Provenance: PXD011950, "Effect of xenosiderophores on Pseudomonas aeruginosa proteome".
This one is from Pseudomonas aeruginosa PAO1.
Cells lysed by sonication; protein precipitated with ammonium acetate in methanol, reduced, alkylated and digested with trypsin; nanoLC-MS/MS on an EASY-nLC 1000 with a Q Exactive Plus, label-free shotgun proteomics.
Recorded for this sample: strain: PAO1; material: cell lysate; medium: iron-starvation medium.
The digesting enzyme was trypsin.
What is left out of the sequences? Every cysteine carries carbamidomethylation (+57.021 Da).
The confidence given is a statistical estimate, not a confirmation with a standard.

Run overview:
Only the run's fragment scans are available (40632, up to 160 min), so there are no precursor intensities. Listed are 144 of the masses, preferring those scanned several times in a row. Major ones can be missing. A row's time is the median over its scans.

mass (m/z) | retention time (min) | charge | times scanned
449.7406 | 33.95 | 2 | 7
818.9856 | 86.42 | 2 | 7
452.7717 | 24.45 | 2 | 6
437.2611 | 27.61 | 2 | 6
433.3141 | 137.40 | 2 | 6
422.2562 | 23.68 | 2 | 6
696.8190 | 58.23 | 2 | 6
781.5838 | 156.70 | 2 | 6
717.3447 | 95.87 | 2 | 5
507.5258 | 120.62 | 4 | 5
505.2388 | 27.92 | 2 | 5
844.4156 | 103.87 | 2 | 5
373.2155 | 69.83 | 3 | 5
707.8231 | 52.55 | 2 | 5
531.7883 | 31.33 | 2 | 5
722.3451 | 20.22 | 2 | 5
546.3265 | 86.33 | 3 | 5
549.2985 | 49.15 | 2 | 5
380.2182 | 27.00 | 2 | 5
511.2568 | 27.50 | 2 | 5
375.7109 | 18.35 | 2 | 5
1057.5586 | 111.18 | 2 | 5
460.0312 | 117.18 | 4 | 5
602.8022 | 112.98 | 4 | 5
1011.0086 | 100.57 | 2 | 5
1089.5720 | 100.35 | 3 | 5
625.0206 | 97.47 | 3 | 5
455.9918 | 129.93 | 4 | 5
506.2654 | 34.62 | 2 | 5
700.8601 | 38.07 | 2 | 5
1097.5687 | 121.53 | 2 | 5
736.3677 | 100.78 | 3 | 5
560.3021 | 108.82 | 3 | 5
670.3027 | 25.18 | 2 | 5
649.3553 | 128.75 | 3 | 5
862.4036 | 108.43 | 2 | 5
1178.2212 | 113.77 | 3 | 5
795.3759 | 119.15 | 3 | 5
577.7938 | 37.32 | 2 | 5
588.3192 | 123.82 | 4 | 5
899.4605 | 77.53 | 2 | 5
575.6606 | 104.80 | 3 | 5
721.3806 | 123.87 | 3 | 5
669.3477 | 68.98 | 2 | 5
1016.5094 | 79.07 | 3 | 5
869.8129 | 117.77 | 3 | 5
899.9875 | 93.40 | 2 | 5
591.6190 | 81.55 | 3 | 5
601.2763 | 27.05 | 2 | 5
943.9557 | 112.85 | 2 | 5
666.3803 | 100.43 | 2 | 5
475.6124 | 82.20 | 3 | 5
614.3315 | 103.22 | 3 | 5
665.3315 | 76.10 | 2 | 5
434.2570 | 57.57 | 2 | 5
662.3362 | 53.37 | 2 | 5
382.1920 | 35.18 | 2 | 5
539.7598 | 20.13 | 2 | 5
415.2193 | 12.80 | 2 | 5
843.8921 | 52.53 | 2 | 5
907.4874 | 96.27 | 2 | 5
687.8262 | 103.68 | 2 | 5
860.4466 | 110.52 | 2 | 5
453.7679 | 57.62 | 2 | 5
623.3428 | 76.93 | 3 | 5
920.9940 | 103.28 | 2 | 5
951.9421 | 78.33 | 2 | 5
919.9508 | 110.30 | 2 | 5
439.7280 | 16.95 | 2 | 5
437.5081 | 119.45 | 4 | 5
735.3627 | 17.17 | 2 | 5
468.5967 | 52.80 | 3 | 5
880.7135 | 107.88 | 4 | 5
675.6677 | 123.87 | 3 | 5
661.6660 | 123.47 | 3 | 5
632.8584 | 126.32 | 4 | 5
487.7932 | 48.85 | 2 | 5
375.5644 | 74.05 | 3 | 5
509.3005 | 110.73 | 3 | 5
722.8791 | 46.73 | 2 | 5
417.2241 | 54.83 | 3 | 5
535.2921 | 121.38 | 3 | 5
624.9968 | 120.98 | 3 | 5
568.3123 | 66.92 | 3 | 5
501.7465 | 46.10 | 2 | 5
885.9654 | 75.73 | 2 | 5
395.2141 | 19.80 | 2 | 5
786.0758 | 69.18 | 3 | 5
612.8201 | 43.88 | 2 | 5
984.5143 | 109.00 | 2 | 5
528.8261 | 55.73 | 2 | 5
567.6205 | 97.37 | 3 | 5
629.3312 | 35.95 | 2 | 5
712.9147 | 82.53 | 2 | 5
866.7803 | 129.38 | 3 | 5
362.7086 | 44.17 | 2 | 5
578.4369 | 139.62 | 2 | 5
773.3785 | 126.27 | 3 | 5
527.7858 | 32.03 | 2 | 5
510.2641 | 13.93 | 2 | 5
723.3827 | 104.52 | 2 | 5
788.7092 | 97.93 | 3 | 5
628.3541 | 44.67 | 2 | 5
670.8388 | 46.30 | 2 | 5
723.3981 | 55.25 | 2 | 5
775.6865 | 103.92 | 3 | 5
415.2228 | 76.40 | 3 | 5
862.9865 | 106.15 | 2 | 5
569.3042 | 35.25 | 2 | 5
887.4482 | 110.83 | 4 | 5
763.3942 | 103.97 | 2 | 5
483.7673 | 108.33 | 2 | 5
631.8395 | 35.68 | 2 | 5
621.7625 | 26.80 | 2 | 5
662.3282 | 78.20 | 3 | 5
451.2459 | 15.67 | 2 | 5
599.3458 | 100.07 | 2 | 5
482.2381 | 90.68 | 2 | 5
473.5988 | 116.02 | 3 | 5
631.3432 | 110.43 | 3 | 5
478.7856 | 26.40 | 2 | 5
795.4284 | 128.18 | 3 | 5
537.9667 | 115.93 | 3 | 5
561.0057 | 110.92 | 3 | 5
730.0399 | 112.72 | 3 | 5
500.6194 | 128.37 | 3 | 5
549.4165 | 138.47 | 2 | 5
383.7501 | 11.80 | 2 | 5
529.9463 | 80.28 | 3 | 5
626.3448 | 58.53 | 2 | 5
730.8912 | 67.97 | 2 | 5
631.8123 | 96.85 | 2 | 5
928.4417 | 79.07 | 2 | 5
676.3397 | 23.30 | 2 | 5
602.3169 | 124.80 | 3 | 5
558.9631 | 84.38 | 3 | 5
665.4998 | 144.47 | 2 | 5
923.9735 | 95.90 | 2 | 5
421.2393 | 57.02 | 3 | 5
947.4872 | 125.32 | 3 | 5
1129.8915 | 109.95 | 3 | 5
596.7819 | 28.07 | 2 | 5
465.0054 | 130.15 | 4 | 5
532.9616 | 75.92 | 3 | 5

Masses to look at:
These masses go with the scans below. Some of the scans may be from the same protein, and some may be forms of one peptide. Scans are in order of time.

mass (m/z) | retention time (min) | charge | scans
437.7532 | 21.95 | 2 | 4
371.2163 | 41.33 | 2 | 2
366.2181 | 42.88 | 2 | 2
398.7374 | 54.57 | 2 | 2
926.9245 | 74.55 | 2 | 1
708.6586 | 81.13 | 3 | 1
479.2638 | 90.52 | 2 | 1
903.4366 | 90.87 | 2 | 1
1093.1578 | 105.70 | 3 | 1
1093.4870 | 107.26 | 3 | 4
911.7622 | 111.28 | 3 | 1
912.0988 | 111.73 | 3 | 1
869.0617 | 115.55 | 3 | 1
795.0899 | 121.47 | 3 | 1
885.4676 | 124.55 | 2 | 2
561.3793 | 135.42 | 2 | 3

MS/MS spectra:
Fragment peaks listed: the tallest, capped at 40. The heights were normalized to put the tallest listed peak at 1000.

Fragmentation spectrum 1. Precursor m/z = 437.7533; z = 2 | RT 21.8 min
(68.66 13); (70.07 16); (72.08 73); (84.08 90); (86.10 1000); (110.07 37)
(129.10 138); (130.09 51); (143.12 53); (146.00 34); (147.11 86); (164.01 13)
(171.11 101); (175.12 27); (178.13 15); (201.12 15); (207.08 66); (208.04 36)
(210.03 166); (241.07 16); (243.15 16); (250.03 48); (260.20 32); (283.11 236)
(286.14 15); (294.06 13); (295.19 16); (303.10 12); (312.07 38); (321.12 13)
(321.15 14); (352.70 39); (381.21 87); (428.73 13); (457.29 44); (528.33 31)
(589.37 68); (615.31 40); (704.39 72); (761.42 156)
Interpretation: LGDSNKLK, probability 0.99
Protein: Probable periplasmic serine endoprotease DegP-like (mucD, G3XD20)
Peak labels: 84.08 = Imm-K-NH3 | 86.10 = Imm-L/I | 129.10 = y1-H2O+ | 130.09 = y1-NH3+ | 143.12 = a2+ | 147.11 = y1+ | 171.11 = b2+ | 243.15 = internal NK | 260.20 = y2+ | 286.14 = b3+ | 295.19 = y5++ | 352.70 = y6++ | 381.21 = y7++ | 589.37 = y5+ | 615.31 = b6+ | 704.39 = y6+ | 761.42 = y7+

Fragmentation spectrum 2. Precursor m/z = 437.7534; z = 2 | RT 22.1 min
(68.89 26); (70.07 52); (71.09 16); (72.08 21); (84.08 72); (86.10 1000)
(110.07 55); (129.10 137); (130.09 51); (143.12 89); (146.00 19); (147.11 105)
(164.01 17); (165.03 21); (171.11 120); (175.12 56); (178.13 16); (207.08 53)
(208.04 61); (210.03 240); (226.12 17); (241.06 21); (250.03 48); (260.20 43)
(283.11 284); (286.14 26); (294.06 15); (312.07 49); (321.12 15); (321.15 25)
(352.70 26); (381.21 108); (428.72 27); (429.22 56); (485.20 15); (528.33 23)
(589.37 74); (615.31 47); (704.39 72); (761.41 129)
Same precursor as scan 1 and at about the same time. The peaks in common include scan 1's b6+, y1+, y2+, y5+, y6+, y6++, y7+ and y7++.
Interpretation: LGDSNKLK, probability 0.99
Protein: Probable periplasmic serine endoprotease DegP-like (mucD, G3XD20)
Peak labels: 84.08 = Imm-K-NH3 | 86.10 = Imm-L/I | 129.10 = y1-H2O+ | 130.09 = y1-NH3+ | 143.12 = a2+ | 147.11 = y1+ | 171.11 = b2+ | 260.20 = y2+ | 286.14 = b3+ | 352.70 = y6++ | 381.21 = y7++ | 589.37 = y5+ | 615.31 = b6+ | 704.39 = y6+ | 761.41 = y7+

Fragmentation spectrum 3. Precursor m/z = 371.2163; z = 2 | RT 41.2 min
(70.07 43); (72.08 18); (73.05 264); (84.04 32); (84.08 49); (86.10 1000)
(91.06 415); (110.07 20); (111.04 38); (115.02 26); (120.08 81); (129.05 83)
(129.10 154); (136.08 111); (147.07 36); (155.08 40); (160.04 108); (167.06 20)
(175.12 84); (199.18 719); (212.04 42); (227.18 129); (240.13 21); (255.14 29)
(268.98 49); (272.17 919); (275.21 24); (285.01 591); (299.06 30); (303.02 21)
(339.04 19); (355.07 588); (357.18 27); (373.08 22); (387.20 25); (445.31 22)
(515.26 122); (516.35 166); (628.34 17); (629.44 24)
Interpretation: LIGADPR, probability 0.99
Protein: Probable periplasmic serine endoprotease DegP-like (mucD, G3XD20)
Peak labels: 70.07 = Imm-P | 86.10 = Imm-L/I | 175.12 = y1+ | 199.18 = a2+ | 227.18 = b2+ | 255.14 = y2-NH3+ | 272.17 = y2+ | 357.18 = internal IGAD | 387.20 = y3+ | 515.26 = y5+ | 628.34 = y6+

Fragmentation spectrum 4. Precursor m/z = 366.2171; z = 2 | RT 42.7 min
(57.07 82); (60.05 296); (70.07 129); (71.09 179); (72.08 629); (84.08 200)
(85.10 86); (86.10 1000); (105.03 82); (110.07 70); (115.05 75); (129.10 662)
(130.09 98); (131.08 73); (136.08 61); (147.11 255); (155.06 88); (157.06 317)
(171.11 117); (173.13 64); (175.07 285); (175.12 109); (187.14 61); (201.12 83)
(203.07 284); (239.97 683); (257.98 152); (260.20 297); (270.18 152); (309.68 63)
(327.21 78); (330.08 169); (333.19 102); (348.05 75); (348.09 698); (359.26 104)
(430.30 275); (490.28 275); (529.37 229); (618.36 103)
Interpretation: SDVAVLK, probability 0.99
Protein: Probable periplasmic serine endoprotease DegP-like (mucD, G3XD20)
Peak labels: 60.05 = a1+ | 72.08 = Imm-V | 84.08 = Imm-K-NH3 | 86.10 = Imm-L/I | 129.10 = y1-H2O+ | 130.09 = y1-NH3+ | 147.11 = y1+ | 171.11 = internal VA | 175.07 = a2+ | 203.07 = b2+ | 260.20 = y2+ | 270.18 = internal VAV | 359.26 = y3+ | 430.30 = y4+ | 529.37 = y5+

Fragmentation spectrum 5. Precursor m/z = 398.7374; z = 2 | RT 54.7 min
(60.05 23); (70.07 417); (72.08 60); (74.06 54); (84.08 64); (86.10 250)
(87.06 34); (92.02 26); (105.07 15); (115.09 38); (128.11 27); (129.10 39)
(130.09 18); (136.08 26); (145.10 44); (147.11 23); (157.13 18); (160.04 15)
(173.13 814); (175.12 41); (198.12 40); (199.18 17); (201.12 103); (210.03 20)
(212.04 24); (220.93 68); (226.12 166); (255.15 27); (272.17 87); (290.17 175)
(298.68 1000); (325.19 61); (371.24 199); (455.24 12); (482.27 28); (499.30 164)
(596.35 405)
Interpretation: SIPQVPR, probability 0.99
Protein: Probable periplasmic serine endoprotease DegP-like (mucD, G3XD20)
Peak labels: 60.05 = a1+ | 70.07 = Imm-P | 72.08 = Imm-V | 86.10 = Imm-L/I | 173.13 = a2+ | 175.12 = y1+ | 198.12 = internal PQ-CO | 201.12 = b2+ | 226.12 = internal PQ | 255.15 = y2-NH3+ | 272.17 = y2+ | 290.17 = y5-NH3++ | 298.68 = y5++ | 325.19 = internal PQV | 371.24 = y3+ | 482.27 = y4-NH3+ | 499.30 = y4+ | 596.35 = y5+

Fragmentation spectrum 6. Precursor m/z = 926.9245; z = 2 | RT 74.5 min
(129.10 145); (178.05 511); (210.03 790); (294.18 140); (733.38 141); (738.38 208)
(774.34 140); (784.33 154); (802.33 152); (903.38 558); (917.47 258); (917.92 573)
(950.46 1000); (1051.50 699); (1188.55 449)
Interpretation: VDDSTFHTPDGTASQFK, probability 0.90
Protein: Heme/hemoglobin uptake outer membrane receptor PhuR (phuR, Q9HV88)
Peak labels: 129.10 = y1-H2O+ | 294.18 = y2+ | 738.38 = y7+ | 774.34 = a7+ | 784.33 = b7-H2O+ | 802.33 = b7+ | 903.38 = b8+ | 950.46 = y9+ | 1051.50 = y10+ | 1188.55 = y11+

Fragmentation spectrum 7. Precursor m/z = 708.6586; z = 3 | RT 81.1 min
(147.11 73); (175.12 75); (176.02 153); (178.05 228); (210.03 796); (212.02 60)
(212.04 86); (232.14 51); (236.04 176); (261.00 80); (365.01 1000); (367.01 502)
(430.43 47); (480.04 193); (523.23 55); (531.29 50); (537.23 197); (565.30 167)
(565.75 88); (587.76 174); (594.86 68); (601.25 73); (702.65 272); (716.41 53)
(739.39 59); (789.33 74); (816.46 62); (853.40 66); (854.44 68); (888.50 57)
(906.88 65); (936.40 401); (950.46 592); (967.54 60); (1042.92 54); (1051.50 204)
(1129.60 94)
Interpretation: DRVDDSTFHTPDGTASQFK, probability 0.90
Protein: Heme/hemoglobin uptake outer membrane receptor PhuR (phuR, Q9HV88)
Peak labels: 147.11 = y1+ | 537.23 = b9++ | 587.76 = b10++ | 601.25 = b5+ | 702.65 = precursor-H2O+++ | 789.33 = b7+ | 853.40 = y8+ | 906.88 = b17-H2O++ | 936.40 = b8+ | 950.46 = y9+ | 1051.50 = y10+

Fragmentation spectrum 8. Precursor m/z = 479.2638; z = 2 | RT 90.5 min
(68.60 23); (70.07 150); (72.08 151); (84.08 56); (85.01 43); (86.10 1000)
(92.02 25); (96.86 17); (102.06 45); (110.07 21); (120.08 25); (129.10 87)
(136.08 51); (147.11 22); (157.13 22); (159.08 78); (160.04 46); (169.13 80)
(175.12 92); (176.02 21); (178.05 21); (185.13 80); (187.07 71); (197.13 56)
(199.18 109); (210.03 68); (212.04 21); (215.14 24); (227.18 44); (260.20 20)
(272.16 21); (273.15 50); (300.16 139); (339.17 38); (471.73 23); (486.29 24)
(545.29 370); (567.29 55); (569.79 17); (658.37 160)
Interpretation: DAILPCLR, probability 0.90
Protein: Dienelactone hydrolase family protein (PA2682, Q9I0F6)
Peak labels: 70.07 = Imm-P | 86.10 = Imm-L/I | 157.13 = internal AI-CO | 159.08 = a2+ | 175.12 = y1+ | 185.13 = internal AI | 187.07 = b2+ | 199.18 = internal IL-CO | 227.18 = internal IL | 272.16 = a3+ | 273.15 = y4++ | 300.16 = b3+ | 545.29 = y4+ | 658.37 = y5+

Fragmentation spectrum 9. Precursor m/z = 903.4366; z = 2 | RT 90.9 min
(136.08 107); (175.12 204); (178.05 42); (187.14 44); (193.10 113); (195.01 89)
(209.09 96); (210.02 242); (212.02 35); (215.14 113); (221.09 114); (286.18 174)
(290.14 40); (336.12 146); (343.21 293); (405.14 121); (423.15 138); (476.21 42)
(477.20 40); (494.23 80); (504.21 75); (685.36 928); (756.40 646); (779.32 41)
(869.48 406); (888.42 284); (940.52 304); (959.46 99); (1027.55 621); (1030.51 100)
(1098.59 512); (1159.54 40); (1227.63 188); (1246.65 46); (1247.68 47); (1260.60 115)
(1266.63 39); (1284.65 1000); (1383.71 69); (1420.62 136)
Interpretation: GYDSVGEASALAPANIDR, probability 0.99
Protein: Heme/hemoglobin uptake outer membrane receptor PhuR (phuR, Q9HV88)
Peak labels: 136.08 = Imm-Y | 175.12 = y1+ | 193.10 = a2+ | 221.09 = b2+ | 290.14 = y2+ | 336.12 = b3+ | 405.14 = b4-H2O+ | 423.15 = b4+ | 504.21 = b5-H2O+ | 685.36 = y6+ | 756.40 = y7+ | 779.32 = b8+ | 869.48 = y8+ | 940.52 = y9+ | 1027.55 = y10+ | 1098.59 = y11+ | 1227.63 = y12+ | 1266.63 = y13-H2O+ | 1284.65 = y13+ | 1383.71 = y14+

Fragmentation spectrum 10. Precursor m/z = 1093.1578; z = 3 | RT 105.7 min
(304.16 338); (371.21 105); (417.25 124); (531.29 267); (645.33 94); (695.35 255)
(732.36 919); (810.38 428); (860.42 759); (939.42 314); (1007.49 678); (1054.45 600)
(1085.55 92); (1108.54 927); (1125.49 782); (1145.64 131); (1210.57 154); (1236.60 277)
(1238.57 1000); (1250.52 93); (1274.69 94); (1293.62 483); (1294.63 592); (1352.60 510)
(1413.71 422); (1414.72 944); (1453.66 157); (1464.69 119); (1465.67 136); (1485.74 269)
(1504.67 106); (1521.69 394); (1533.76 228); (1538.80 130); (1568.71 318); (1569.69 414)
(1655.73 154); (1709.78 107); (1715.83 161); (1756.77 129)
Interpretation: YRDFIDEDALNTDSTGGNGQTFQSNNIER, probability 0.99
Protein: Heme/hemoglobin uptake outer membrane receptor PhuR (phuR, Q9HV88)
Peak labels: 304.16 = y2+ | 417.25 = y3+ | 531.29 = y4+ | 645.33 = y5+ | 695.35 = b5+ | 732.36 = y6+ | 810.38 = b6+ | 860.42 = y7+ | 939.42 = b7+ | 1007.49 = y8+ | 1054.45 = b8+ | 1108.54 = y9+ | 1125.49 = b9+ | 1210.57 = a10+ | 1236.60 = y10+ | 1238.57 = b10+ | 1293.62 = y11+ | 1294.63 = y11+ isotope | 1352.60 = b11+ | 1453.66 = b12+ | 1464.69 = y13+ | 1504.67 = y14-NH3+ | 1521.69 = y14+ | 1568.71 = b13+ | 1655.73 = b14+ | 1709.78 = y16+ | 1756.77 = b15+

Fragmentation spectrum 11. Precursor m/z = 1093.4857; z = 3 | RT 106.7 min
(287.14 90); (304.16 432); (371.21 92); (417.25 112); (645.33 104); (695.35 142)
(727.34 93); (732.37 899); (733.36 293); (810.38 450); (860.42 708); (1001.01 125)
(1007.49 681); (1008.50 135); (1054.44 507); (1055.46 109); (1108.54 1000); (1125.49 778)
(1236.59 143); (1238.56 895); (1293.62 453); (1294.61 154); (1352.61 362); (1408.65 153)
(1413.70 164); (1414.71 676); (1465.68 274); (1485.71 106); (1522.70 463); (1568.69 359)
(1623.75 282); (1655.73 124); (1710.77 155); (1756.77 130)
Against scan 10, the neutral mass is about 0.98 Da heavier. Recurring here: that scan's y3+, y5+, y6+, y7+, y8+, y9+, y10+ and y11+. Moved by the same mass: scan 10's y13+ to 1465.68, y14+ to 1522.70, y16+ to 1710.77.
Interpretation: YRDFIDEDALNTDSTGGN[Deamidated]GQTFQSNNIER, probability 0.98
Protein: Heme/hemoglobin uptake outer membrane receptor PhuR (phuR, Q9HV88)
Peak labels: 287.14 = y2-NH3+ | 304.16 = y2+ | 417.25 = y3+ | 645.33 = y5+ | 695.35 = b5+ | 727.34 = b12++ | 732.37 = y6+ | 810.38 = b6+ | 860.42 = y7+ | 1007.49 = y8+ | 1054.44 = b8+ | 1108.54 = y9+ | 1125.49 = b9+ | 1236.59 = y10+ | 1238.56 = b10+ | 1293.62 = y11+ | 1352.61 = b11+ | 1408.65 = y12+ | 1465.68 = y13+ | 1522.70 = y14+ | 1568.69 = b13+ | 1623.75 = y15+ | 1655.73 = b14+ | 1710.77 = y16+ | 1756.77 = b15+

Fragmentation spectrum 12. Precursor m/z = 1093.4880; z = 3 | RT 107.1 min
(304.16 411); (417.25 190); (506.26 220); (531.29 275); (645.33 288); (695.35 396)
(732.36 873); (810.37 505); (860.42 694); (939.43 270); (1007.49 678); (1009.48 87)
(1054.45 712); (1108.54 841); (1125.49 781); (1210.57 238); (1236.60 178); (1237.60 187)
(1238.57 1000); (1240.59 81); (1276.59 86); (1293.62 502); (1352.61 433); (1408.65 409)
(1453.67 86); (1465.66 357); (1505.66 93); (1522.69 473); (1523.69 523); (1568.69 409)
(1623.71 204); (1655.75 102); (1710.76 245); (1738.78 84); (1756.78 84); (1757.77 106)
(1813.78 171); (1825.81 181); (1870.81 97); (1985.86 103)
Same precursor as scan 11 and at about the same time. The peaks in common include scan 11's y9+, y10+, y11+, y12+, y13+, y14+, y15+ and y16+.
Interpretation: YRDFIDEDALNTDSTGGN[Deamidated]GQTFQSNNIER, probability 0.98
Protein: Heme/hemoglobin uptake outer membrane receptor PhuR (phuR, Q9HV88)
Peak labels: 304.16 = y2+ | 417.25 = y3+ | 531.29 = y4+ | 645.33 = y5+ | 695.35 = b5+ | 732.36 = y6+ | 810.37 = b6+ | 860.42 = y7+ | 939.43 = b7+ | 1007.49 = y8+ | 1054.45 = b8+ | 1108.54 = y9+ | 1125.49 = b9+ | 1210.57 = a10+ | 1236.60 = y10+ | 1237.60 = y10+ isotope | 1238.57 = b10+ | 1276.59 = y11-NH3+ | 1293.62 = y11+ | 1352.61 = b11+ | 1408.65 = y12+ | 1453.67 = b12+ | 1465.66 = y13+ | 1505.66 = y14-NH3+ | 1522.69 = y14+ | 1523.69 = y14+ isotope | 1568.69 = b13+ | 1623.71 = y15+ | 1710.76 = y16+ | 1738.78 = b15-H2O+ | 1756.78 = b15+ | 1757.77 = b15+ isotope | 1813.78 = b16+ | 1825.81 = y17+ | 1870.81 = b17+ | 1985.86 = b18+

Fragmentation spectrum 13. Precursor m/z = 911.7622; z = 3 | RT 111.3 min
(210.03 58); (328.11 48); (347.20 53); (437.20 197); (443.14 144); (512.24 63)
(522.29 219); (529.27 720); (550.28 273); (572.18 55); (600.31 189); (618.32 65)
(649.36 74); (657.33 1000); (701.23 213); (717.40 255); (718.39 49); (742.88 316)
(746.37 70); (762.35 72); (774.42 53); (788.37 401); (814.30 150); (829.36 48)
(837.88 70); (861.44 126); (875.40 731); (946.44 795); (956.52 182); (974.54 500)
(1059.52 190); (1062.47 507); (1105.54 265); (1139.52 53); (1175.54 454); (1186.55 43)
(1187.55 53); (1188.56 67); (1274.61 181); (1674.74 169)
Interpretation: KSLSMAVGSLPDDDEEIASMGAPGAER, probability 0.99
Protein: Probable periplasmic serine endoprotease DegP-like (mucD, G3XD20)
Peak labels: 328.11 = internal PDD | 443.14 = internal PDDD | 512.24 = y5-NH3+ | 529.27 = y5+ | 572.18 = internal PDDDE | 600.31 = y6+ | 618.32 = b6+ | 657.33 = y7+ | 701.23 = internal PDDDEE | 717.40 = b7+ | 774.42 = b8+ | 788.37 = y8+ | 829.36 = b16-NH3++ | 837.88 = b16++ | 861.44 = b9+ | 875.40 = y9+ | 946.44 = y10+ | 956.52 = b10-H2O+ | 974.54 = b10+ | 1059.52 = y11+ | 1188.56 = y12+ | 1674.74 = b16+

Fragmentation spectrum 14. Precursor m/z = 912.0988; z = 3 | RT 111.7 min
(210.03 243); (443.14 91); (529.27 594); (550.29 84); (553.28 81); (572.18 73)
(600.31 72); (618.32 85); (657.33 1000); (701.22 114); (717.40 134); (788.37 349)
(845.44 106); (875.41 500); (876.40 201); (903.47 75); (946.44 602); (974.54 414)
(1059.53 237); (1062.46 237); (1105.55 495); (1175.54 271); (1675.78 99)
Interpretation: KSLSMAVGSLPDDDEEIASMGAPGAER isolated at M+1, probability 0.90
Protein: Probable periplasmic serine endoprotease DegP-like (mucD, G3XD20)
Peak labels: 443.14 = internal PDDD | 529.27 = y5+ | 572.18 = internal PDDDE | 600.31 = y6+ | 657.33 = y7+ | 717.40 = b7+ | 788.37 = y8+ | 875.41 = y9+ | 946.44 = y10+ | 974.54 = b10+ | 1059.53 = y11+

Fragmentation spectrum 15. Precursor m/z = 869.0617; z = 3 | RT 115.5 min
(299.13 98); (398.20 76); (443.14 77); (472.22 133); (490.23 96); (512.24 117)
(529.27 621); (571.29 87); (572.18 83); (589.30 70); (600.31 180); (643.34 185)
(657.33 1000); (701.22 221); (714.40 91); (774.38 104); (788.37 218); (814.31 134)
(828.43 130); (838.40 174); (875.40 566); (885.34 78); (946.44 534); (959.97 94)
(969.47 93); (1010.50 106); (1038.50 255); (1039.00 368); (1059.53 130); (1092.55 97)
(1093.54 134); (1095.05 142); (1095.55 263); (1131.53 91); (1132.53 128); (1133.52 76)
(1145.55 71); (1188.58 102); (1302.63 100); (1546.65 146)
Compared with scan 13, the neutral mass is about 128.10 Da lighter. Shared peaks include that scan's y5+, y6+, y7+, y8+, y9+, y10+, y11+ and y12+. Moved by the same mass: scan 13's b7+ to 589.30 (b6+ here), b16+ to 1546.65 (b15+ here).
Interpretation: SLSMAVGSLPDDDEEIASMGAPGAER, probability 0.90
Protein: Probable periplasmic serine endoprotease DegP-like (mucD, G3XD20)
Peak labels: 443.14 = internal PDDD | 472.22 = b5-H2O+ | 490.23 = b5+ | 512.24 = y5-NH3+ | 529.27 = y5+ | 571.29 = b6-H2O+ | 572.18 = internal PDDDE | 589.30 = b6+ | 600.31 = y6+ | 657.33 = y7+ | 701.22 = internal PDDDEE | 788.37 = y8+ | 828.43 = b9-H2O+ | 875.40 = y9+ | 946.44 = y10+ | 1059.53 = y11+ | 1188.58 = y12+ | 1546.65 = b15+

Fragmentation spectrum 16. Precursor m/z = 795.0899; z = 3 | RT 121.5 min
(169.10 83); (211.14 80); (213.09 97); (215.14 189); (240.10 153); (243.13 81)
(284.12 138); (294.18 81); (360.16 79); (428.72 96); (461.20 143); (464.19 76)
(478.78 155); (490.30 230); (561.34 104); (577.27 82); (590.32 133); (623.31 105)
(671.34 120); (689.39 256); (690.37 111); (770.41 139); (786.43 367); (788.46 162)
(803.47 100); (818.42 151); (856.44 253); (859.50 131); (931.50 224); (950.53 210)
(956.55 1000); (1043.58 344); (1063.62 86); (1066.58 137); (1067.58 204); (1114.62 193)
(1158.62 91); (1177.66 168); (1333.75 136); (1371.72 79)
Interpretation: ELPDFTPLVEQASPAVVNISTR, probability 0.90
Protein: Probable periplasmic serine endoprotease DegP-like (mucD, G3XD20)
Peak labels: 169.10 = internal PA | 211.14 = internal LP | 213.09 = internal PD | 215.14 = a2+ | 243.13 = b2+ | 360.16 = internal PDF | 461.20 = internal PDFT | 478.78 = y9++ | 590.32 = y5+ | 671.34 = internal PDFTPL | 689.39 = y6+ | 788.46 = y7+ | 859.50 = y8+ | 956.55 = y9+ | 1043.58 = y10+ | 1114.62 = y11+ | 1371.72 = y13+

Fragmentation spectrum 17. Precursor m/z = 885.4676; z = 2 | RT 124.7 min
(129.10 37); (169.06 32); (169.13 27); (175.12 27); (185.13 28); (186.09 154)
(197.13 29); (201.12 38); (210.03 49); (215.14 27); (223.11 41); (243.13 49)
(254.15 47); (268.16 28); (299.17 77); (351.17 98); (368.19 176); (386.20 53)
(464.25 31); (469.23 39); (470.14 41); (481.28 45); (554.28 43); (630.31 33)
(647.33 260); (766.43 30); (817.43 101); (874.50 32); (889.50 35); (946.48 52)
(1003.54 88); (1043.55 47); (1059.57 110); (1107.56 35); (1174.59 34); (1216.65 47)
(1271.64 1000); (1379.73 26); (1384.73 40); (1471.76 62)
Interpretation: GQLSIPDLEGLPPMFR, probability 0.99
Protein: Probable periplasmic serine endoprotease DegP-like (mucD, G3XD20)
Peak labels: 169.06 = b2-NH3+ | 175.12 = y1+ | 186.09 = b2+ | 201.12 = internal LS | 215.14 = internal LE-CO | 243.13 = internal LE | 268.16 = internal GLP | 299.17 = b3+ | 368.19 = b4-H2O+ | 386.20 = b4+ | 481.28 = b5-H2O+ | 630.31 = y5-NH3+ | 647.33 = y5+ | 817.43 = y7+ | 946.48 = y8+ | 1059.57 = y9+ | 1174.59 = y10+ | 1271.64 = y11+ | 1384.73 = y12+ | 1471.76 = y13+

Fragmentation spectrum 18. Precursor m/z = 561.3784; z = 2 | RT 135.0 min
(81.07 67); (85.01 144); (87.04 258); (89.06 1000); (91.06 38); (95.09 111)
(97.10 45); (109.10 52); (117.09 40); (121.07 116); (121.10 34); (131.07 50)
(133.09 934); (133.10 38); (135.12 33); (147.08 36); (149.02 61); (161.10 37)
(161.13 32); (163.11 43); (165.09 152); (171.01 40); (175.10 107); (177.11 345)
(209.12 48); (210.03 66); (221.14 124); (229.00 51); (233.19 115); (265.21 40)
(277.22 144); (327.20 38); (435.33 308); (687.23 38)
Interpretation: no peptide assigned

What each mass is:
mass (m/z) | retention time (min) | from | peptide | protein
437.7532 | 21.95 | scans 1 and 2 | LGDSNKLK | mucD
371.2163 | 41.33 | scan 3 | LIGADPR | mucD
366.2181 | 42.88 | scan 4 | SDVAVLK | mucD
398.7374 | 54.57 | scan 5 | SIPQVPR | mucD
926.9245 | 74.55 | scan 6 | VDDSTFHTPDGTASQFK | phuR
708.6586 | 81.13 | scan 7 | DRVDDSTFHTPDGTASQFK | phuR
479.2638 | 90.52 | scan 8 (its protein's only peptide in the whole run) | DAILPCLR | Dienelactone hydrolase family protein (Q9I0F6) (rests on one peptide)
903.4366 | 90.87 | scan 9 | GYDSVGEASALAPANIDR | phuR
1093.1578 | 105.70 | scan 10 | YRDFIDEDALNTDSTGGNGQTFQSNNIER | phuR
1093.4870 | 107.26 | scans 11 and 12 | YRDFIDEDALNTDSTGGN[Deamidated]GQTFQSNNIER | phuR
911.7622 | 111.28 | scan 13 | KSLSMAVGSLPDDDEEIASMGAPGAER | mucD
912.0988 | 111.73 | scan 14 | KSLSMAVGSLPDDDEEIASMGAPGAER isolated at M+1 | mucD
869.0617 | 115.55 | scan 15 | SLSMAVGSLPDDDEEIASMGAPGAER | mucD
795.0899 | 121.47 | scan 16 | ELPDFTPLVEQASPAVVNISTR | mucD
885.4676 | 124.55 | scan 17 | GQLSIPDLEGLPPMFR | mucD
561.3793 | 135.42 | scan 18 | unlabelled | -

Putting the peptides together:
- Scans 1, 2, 3, 4, 5, 13, 14, 15, 16 and 17: 8 peptides of Probable periplasmic serine endoprotease DegP-like (mucD, G3XD20). These scans cover residues 26-47, 58-73, 79-85, 136-149, 160-167 and 355-381 of its 474 residues.
- Scans 6, 7, 9, 10, 11 and 12: 4 peptides of Heme/hemoglobin uptake outer membrane receptor PhuR (phuR, Q9HV88). These scans cover residues 567-595, 672-690 and 731-748 of its 764 residues.